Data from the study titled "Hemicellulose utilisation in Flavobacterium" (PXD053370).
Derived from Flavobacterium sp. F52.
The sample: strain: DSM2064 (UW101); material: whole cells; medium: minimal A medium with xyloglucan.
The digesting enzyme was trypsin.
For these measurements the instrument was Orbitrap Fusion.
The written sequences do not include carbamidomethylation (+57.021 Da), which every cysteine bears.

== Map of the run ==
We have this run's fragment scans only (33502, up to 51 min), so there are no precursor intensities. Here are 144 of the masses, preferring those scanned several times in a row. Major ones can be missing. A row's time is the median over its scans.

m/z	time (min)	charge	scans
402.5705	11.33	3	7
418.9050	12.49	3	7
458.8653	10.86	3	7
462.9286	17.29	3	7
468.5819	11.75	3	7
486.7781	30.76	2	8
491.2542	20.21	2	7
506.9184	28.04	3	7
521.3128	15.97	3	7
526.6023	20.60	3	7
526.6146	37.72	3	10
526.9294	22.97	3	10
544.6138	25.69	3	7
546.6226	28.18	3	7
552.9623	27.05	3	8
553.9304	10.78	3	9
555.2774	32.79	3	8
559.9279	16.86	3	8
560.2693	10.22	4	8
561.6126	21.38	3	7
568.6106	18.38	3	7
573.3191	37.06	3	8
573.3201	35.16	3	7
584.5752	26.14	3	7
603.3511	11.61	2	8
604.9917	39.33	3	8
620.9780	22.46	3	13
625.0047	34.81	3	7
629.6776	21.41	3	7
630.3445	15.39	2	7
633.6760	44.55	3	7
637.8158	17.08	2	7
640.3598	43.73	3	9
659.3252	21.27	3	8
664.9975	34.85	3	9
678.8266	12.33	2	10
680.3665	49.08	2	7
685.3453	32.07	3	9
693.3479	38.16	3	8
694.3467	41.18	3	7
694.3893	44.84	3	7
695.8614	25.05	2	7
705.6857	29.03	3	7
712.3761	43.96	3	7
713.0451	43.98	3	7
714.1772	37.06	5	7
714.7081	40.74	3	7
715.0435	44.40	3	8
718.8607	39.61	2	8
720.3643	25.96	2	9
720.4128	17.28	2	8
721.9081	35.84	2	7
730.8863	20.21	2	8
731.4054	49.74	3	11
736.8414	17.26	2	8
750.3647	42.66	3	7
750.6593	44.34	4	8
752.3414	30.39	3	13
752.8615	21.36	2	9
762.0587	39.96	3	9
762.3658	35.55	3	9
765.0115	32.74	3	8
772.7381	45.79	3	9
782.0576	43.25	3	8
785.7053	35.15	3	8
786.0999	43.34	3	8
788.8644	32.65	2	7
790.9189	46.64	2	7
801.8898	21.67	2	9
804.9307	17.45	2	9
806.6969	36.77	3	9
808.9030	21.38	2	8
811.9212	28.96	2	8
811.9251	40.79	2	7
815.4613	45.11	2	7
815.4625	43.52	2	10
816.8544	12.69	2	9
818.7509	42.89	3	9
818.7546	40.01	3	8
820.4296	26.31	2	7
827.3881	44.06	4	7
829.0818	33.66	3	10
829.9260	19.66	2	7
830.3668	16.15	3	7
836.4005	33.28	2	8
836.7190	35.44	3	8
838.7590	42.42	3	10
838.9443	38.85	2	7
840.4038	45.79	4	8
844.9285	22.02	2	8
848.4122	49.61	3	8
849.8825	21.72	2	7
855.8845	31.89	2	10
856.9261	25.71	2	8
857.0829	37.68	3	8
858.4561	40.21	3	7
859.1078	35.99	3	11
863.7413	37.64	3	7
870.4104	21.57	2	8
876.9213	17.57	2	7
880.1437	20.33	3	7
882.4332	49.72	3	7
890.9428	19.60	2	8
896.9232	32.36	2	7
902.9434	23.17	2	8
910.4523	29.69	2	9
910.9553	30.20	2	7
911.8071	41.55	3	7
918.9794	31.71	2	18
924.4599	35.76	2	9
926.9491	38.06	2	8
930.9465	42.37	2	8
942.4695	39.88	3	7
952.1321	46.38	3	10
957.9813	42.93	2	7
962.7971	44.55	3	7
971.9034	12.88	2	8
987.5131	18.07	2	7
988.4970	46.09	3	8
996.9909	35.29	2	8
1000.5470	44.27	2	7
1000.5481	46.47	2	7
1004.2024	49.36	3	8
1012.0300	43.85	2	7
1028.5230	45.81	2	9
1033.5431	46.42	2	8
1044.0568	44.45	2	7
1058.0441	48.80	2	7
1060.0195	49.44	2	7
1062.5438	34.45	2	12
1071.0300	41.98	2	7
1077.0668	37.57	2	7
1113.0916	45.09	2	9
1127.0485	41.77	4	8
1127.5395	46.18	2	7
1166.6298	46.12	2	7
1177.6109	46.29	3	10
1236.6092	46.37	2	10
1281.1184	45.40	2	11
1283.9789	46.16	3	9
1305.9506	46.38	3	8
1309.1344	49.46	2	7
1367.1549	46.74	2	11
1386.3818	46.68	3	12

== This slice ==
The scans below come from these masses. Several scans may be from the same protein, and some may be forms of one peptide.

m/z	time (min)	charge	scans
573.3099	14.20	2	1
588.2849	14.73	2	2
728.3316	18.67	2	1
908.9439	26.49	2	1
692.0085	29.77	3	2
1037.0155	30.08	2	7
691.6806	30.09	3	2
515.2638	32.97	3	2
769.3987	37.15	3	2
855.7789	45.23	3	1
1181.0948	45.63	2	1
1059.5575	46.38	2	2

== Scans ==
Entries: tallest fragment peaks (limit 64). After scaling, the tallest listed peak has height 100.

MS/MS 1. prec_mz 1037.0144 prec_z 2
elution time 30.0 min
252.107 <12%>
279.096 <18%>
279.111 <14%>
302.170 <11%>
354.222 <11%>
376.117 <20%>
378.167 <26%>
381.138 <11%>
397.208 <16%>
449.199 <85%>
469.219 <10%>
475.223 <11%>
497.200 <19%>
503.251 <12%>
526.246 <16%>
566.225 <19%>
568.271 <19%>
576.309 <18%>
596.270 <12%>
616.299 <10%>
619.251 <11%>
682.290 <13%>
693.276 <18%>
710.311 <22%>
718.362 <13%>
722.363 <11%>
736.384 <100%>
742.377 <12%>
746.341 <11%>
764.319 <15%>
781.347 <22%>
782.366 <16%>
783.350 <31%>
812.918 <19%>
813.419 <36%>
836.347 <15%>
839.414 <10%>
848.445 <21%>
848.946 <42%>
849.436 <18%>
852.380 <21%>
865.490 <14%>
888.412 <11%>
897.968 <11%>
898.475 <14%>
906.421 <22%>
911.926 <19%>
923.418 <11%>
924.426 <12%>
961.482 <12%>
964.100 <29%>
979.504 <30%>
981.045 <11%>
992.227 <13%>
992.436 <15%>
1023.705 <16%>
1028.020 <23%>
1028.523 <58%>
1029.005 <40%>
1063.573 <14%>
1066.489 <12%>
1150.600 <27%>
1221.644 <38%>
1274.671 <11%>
Explained peaks:
y3: 397.208
y4: 526.246
y6: 736.384
y9: 1063.573
y10: 1150.600
y11: 1221.644
y15++: 812.918
y16++: 848.445
y17++: 897.968
y18++: 979.504
b2: 279.096
b3: 378.167
b4: 449.199
b5: 596.270
b6: 710.311
b7: 781.347
b8: 852.380
b9: 923.418
y12-H2O: 1274.671
b6-NH3: 693.276
b7-NH3: 764.319
b10-H2O: 992.436
b17-NH3++: 911.926
a5: 568.271
precursor-H2O++: 1028.020
int PLEY: 503.251
y15++ 13C: 813.419
y16++ 13C: 848.946
y17++ 13C: 898.475
b9 13C: 924.426
Candidate: DYVAFNAAASAQKPLEYSK
How sure: 0.99
Alternatives: none

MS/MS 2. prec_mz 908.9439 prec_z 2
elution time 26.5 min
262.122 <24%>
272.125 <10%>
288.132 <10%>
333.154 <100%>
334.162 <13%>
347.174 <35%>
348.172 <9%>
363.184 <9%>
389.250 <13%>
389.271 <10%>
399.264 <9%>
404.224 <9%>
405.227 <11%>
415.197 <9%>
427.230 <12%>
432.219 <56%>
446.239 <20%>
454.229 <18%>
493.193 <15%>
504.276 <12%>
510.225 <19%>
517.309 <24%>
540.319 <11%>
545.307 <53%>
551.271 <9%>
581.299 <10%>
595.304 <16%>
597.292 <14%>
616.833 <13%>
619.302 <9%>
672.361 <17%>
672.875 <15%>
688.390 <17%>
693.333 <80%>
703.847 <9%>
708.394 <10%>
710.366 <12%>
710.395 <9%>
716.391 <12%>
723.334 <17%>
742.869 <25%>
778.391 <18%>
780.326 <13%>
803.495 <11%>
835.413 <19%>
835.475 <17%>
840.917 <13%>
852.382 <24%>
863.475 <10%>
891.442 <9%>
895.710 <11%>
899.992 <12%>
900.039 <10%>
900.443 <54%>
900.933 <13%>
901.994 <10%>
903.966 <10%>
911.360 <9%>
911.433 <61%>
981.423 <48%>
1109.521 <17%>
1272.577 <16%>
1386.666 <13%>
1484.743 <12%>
Explained peaks:
y3: 347.174
y4: 510.225
y6: 723.334
y7: 852.382
y8: 981.423
y9: 1109.521
y10: 1272.577
y11++: 693.333
y12: 1484.743
y12++: 742.869
y13++: 778.391
y14++: 835.413
b2: 262.122
b3: 333.154
b4: 432.219
b5: 545.307
b4-NH3: 415.197
a5: 517.309
precursor-NH3++: 900.443
Candidate: FNAVIYKEENVYGDR
How sure: 0.99
Alternatives: none

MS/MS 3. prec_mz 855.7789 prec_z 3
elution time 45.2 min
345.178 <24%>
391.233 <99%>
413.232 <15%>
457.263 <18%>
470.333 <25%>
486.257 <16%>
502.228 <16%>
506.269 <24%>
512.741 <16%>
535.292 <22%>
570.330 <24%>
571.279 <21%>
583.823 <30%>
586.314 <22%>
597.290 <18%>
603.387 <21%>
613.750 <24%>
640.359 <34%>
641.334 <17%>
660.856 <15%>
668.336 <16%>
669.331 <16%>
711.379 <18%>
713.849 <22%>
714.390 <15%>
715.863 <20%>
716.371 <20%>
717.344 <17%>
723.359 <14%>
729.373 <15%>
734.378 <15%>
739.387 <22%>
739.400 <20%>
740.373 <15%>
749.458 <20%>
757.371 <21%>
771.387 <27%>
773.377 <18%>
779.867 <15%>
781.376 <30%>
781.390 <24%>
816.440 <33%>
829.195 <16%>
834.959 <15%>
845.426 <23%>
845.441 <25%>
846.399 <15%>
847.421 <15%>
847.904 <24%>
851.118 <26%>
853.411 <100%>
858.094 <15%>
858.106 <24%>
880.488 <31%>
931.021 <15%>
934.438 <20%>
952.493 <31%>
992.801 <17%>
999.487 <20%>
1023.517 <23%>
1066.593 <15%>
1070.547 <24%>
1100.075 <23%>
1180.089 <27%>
Explained peaks:
y3: 391.233
y5: 603.387
y7: 880.488
y9: 1066.593
y11++: 640.359
y13++: 734.378
b7: 757.371
b9: 999.487
b6-H2O: 668.336
a7: 729.373
Candidate: VTEQIDALEVMGVNSVNYLVFPK
How sure: 0.90
Alternatives: none

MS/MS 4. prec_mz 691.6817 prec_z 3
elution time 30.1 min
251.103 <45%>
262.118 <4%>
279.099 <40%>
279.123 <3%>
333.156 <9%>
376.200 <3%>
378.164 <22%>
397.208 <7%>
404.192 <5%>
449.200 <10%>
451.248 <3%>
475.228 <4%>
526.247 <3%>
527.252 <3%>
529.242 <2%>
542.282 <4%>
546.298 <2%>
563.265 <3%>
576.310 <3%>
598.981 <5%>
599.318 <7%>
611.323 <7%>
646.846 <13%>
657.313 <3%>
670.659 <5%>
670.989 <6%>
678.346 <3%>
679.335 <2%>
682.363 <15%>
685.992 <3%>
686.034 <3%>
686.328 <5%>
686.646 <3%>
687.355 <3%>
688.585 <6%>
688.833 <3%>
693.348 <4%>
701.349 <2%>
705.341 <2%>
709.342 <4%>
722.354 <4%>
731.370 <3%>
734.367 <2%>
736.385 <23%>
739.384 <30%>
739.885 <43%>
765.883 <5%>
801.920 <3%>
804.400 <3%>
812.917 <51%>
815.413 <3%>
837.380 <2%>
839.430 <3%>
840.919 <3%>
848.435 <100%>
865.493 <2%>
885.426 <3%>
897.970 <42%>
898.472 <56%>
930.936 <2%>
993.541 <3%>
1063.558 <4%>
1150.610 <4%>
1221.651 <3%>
The same neutral mass as scan 1, in a different charge state and at about the same time. The peaks in common include scan 1's y4, y6, y9, y10, y11, y15++, y16++ and y17++.
Explained peaks:
y3: 397.208
y4: 526.247
y6: 736.385
y9: 1063.558
y10: 1150.610
y11: 1221.651
y11++: 611.323
y12++: 646.846
y13++: 682.363
y14++: 739.384
y15++: 812.917
y16++: 848.435
y17++: 897.970
y17+++: 598.981
b2: 279.099
b3: 378.164
b4: 449.200
y15-NH3++: 804.400
y16-H2O++: 839.430
b14-NH3++: 709.342
b15-NH3++: 765.883
a2: 251.103
precursor-NH3+++: 685.992
int FN: 262.118
int AFN: 333.156
int AFNA: 404.192
y17+++ 13C: 599.318
precursor-NH3+++ 13C: 686.328
y14++ 13C: 739.885
y17++ 13C: 898.472
Candidate: DYVAFNAAASAQKPLEYSK
How sure: 0.99
Alternatives: none

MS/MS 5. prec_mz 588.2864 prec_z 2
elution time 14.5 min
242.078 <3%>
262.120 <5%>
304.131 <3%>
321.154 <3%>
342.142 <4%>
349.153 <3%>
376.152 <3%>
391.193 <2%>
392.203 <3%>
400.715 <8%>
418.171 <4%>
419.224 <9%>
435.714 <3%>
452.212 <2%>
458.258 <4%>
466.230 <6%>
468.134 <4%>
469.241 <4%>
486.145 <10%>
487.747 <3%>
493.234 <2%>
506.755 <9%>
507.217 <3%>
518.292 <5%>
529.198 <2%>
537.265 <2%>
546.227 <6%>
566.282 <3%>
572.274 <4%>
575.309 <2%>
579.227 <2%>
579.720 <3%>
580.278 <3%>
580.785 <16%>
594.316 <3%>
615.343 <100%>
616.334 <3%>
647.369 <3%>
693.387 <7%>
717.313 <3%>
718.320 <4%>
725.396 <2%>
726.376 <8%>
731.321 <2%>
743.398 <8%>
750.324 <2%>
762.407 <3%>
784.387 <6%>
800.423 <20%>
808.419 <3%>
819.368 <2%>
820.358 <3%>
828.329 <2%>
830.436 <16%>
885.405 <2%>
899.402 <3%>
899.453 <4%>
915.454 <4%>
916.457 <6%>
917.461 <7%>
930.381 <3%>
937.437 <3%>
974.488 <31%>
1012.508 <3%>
Explained peaks:
y5: 575.309
y7: 800.423
y7++: 400.715
y8: 915.454
y9: 1012.508
y9++: 506.755
b3: 376.152
b8: 930.381
y7-NH3++: 392.203
Candidate: YPDPQQNSVK
How sure: 0.90
Alternatives: none

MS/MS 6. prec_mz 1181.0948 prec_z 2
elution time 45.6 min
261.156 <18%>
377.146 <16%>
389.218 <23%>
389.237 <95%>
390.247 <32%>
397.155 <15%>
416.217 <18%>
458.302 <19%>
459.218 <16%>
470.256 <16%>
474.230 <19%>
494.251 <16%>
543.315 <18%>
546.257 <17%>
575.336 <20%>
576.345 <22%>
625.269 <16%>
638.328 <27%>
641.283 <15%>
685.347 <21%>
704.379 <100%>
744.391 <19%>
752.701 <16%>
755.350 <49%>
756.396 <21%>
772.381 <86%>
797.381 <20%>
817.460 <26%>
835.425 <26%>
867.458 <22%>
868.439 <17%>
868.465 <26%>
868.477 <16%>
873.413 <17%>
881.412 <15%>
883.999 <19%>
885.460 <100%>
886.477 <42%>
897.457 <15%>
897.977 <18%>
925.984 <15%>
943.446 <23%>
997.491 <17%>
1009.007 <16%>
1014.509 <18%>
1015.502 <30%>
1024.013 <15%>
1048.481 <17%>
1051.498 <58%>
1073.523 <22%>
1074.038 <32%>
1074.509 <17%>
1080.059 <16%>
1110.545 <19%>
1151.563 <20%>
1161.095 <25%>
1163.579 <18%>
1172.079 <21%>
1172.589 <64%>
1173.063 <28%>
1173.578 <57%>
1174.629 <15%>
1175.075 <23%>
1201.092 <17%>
Explained peaks:
y3: 389.237
y5: 575.336
y6: 704.379
y7: 817.460
b5: 416.217
b8: 772.381
b9: 885.460
b10: 1014.509
b7-H2O: 641.283
b8-NH3: 755.350
b9-H2O: 867.458
b9-NH3: 868.439
b10-NH3: 997.491
precursor-H2O++: 1172.079
precursor-NH3++: 1172.589
int ENLI: 470.256
Candidate: AASSVENLIEWSQELESVELK
How sure: 0.90
Alternatives: none

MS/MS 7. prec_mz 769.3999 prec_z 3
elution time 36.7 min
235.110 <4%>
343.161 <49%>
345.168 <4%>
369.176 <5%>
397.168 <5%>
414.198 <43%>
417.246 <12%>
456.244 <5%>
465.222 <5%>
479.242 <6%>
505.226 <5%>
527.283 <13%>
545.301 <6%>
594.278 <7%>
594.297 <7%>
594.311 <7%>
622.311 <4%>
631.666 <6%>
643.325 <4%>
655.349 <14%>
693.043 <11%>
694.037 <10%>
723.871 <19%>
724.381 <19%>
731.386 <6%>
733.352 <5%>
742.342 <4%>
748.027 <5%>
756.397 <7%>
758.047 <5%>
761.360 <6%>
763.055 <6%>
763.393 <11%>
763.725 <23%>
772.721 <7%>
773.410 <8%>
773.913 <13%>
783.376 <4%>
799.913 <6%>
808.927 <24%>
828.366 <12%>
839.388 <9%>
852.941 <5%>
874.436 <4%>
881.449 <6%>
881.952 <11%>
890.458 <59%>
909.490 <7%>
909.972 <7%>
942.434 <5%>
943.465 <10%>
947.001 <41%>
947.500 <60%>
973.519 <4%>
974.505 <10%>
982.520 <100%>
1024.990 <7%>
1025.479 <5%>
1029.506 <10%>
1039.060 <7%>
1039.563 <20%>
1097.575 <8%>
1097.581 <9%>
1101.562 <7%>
Explained peaks:
y4: 417.246
y5: 545.301
y8: 909.490
y12++: 655.349
y13++: 723.871
y14++: 773.410
y15++: 808.927
y16++: 890.458
y17++: 947.001
y18++: 982.520
y19++: 1039.060
y19+++: 693.043
y20+++: 731.386
b3: 343.161
b4: 414.198
b5: 527.283
b16++: 881.449
y16-NH3++: 881.952
y18-H2O++: 973.519
b4-NH3: 397.168
precursor-H2O+++: 763.393
precursor-NH3+++: 763.725
y14++ 13C: 773.913
y17++ 13C: 947.500
Candidate: NDIAIYAVHTALDNHLQGVNK
How sure: 0.99
Alternatives: none

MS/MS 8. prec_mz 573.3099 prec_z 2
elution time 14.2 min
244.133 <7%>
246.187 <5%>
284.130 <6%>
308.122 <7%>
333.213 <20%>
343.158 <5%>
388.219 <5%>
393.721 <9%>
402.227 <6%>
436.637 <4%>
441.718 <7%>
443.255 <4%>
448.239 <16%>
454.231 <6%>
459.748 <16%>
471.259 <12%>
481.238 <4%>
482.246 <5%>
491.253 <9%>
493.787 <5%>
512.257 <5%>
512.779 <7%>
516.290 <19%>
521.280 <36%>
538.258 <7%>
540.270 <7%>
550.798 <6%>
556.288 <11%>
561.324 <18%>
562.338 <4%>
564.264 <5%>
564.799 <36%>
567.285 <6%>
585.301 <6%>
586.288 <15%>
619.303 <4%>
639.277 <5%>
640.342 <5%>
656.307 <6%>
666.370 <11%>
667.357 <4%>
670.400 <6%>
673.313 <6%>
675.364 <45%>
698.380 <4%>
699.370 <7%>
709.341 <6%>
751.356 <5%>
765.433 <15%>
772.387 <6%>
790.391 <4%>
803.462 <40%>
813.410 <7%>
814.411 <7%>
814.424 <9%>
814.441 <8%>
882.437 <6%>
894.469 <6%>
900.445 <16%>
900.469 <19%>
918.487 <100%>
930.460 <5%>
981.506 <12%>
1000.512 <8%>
Explained peaks:
y3: 333.213
y4: 448.239
y5: 561.324
y6: 675.364
y7: 803.462
y8: 918.487
y8++: 459.748
y9++: 516.290
b3: 343.158
b4: 471.259
b5: 585.301
b6: 698.380
b7: 813.410
b8: 900.445
y7-NH3++: 393.721
y8-H2O: 900.469
b4-NH3: 454.231
b5-H2O: 567.285
b8-H2O: 882.437
b8-H2O++: 441.718
b9-H2O: 981.506
b9-H2O++: 491.253
precursor-NH3++: 564.799
b7 13C: 814.411
Candidate: NIDKNIDSVK
How sure: 0.99
Alternatives: none

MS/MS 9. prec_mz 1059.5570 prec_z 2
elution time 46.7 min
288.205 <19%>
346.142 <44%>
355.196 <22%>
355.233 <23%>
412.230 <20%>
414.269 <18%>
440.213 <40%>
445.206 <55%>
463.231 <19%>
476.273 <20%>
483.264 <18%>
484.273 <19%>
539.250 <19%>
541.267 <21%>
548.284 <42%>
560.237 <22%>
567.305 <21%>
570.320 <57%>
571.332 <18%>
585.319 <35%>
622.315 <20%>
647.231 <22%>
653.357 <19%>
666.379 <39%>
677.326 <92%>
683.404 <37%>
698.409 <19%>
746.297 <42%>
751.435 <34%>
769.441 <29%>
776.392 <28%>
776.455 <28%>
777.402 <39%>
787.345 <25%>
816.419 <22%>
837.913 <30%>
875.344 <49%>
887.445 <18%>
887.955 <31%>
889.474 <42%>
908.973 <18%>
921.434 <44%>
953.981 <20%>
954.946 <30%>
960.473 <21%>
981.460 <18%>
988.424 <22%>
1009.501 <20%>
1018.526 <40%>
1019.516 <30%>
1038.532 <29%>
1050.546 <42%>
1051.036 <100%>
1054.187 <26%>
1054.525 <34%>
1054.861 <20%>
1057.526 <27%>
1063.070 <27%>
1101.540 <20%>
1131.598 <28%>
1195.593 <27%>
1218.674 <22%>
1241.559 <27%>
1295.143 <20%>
Explained peaks:
y6: 776.455
b5: 570.320
b6: 683.404
b4-NH3: 440.213
b6-NH3: 666.379
precursor-H2O++: 1050.546
precursor-NH3++: 1051.036
Candidate: QSQILLGN(deam)GSDEVLDLLFR
How sure: 0.45
Alternatives: none

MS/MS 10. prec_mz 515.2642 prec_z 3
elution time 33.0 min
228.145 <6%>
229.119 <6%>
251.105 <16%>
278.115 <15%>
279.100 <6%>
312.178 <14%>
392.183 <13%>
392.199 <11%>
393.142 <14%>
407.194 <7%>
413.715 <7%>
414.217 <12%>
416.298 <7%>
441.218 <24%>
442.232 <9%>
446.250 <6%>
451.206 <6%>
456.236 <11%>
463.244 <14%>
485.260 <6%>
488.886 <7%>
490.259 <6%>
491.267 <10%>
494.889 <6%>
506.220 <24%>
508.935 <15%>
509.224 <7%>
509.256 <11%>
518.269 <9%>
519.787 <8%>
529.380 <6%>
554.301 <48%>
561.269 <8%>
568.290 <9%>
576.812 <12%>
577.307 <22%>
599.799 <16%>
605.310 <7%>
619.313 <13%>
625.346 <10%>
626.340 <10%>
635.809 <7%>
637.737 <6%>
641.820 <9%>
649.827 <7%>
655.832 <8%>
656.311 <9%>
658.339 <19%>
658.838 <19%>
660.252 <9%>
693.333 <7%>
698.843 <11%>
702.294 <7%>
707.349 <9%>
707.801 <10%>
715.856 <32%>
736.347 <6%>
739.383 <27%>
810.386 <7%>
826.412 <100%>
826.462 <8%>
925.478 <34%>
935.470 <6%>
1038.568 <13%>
Explained peaks:
y2: 312.178
y3: 441.218
y4: 554.301
y5: 625.346
y6: 739.383
y7: 826.412
y7++: 413.715
y8: 925.478
y8++: 463.244
y9: 1038.568
y9++: 519.787
y10++: 576.812
y11++: 658.339
y12++: 715.856
b2: 229.119
b3: 392.183
b4: 506.220
b5: 619.313
y10-NH3++: 568.290
y11-NH3++: 649.827
y12-NH3++: 707.349
precursor-H2O+++: 509.256
int YN: 278.115
int DYN: 393.142
y11++ 13C: 658.838
Candidate: IDYNLVSNAIEHR
How sure: 0.99
Alternatives: none

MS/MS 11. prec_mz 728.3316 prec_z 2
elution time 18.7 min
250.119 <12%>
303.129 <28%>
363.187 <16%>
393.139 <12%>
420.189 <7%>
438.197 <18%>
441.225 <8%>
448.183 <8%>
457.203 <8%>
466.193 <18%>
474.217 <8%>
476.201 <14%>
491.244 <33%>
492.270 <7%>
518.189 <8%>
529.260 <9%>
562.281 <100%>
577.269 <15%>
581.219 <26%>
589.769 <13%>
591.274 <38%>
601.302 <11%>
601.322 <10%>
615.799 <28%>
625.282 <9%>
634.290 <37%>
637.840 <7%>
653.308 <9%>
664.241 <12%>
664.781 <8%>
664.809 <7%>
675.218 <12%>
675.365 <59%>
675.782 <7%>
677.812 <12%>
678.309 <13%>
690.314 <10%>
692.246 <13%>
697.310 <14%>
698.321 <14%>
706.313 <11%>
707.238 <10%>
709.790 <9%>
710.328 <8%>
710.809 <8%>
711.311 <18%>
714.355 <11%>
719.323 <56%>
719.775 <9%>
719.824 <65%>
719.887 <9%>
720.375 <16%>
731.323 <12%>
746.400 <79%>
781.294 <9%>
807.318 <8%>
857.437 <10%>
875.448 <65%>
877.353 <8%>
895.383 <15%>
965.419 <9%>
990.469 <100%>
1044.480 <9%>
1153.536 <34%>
Explained peaks:
y3: 363.187
y4: 491.244
y5: 562.281
y6: 675.365
y7: 746.400
y8: 875.448
y9: 990.469
y10: 1153.536
y10++: 577.269
y11++: 634.290
y12++: 677.812
b3: 303.129
b4: 466.193
b5: 581.219
b7: 781.294
b9: 965.419
y4-NH3: 474.217
y8-H2O: 857.437
y11-H2O++: 625.282
b4-H2O: 448.183
b6-H2O: 692.246
b8-NH3: 877.353
a4: 438.197
precursor-H2O++: 719.323
precursor-NH3++: 719.824
int NYD: 393.139
y12++ 13C: 678.309
Candidate: TSNYDEALAQSEK
How sure: 0.99
Alternatives: none

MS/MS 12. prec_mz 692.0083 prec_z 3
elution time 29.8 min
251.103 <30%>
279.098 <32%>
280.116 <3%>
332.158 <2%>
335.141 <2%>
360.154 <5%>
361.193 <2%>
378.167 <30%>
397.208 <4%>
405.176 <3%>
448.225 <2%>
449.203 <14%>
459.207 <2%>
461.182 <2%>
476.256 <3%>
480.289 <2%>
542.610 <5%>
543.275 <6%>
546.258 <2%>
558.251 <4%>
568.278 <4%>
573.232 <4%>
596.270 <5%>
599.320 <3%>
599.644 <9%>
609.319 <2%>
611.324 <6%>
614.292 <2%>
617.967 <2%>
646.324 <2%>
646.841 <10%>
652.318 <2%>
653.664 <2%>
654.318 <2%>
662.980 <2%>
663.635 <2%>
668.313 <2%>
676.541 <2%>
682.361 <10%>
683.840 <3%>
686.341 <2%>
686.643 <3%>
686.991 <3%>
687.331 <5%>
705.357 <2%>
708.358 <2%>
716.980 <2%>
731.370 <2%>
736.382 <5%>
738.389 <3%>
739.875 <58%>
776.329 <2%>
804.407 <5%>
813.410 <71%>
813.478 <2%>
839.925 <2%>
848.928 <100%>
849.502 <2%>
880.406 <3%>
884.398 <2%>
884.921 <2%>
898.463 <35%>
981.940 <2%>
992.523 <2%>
Against scan 4, this peptide measures about 0.98 Da heavier. Recurring here: scan 4's b2, b3, b4, y3, y6, y11++, y12++ and y13++. Shifted by that mass, divided by the ion's charge: scan 4's y14++ to 739.875, y15++ to 813.410, y16++ to 848.928, y17++ to 898.463.
Explained peaks:
y3: 397.208
y6: 736.382
y8: 992.523
y11++: 611.324
y12++: 646.841
y13++: 682.361
y14++: 739.875
y15++: 813.410
y16++: 848.928
y17++: 898.463
y18+++: 653.664
b2: 279.098
b3: 378.167
b4: 449.203
b5: 596.270
y14-NH3++: 731.370
y15-H2O++: 804.407
y16-H2O++: 839.925
b3-H2O: 360.154
a2: 251.103
a5: 568.278
precursor-NH3+++: 686.341
int AFN(deam)A: 405.176
Candidate: DYVAFN(deam)AAASAQKPLEYSK
How sure: 0.99
Alternatives: none

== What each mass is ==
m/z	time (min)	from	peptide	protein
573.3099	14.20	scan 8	NIDKNIDSVK	-
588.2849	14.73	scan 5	YPDPQQNSVK	hisC
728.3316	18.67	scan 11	TSNYDEALAQSEK	-
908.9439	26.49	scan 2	FNAVIYKEENVYGDR	-
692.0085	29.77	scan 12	DYVAFN(deam)AAASAQKPLEYSK	-
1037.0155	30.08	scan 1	DYVAFNAAASAQKPLEYSK	-
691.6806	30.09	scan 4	DYVAFNAAASAQKPLEYSK	-
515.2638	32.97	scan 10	IDYNLVSNAIEHR	-
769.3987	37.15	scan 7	NDIAIYAVHTALDNHLQGVNK	-
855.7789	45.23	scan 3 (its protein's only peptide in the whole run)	VTEQIDALEVMGVNSVNYLVFPK	ABC-type transport system involved in resistance to organic solvent, permease component (A0A1G5J6V7) (rests on one peptide)
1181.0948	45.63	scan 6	AASSVENLIEWSQELESVELK	-
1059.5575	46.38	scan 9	QSQILLGN(deam)GSDEVLDLLFR (only a guess)	hisC, if the peptide is right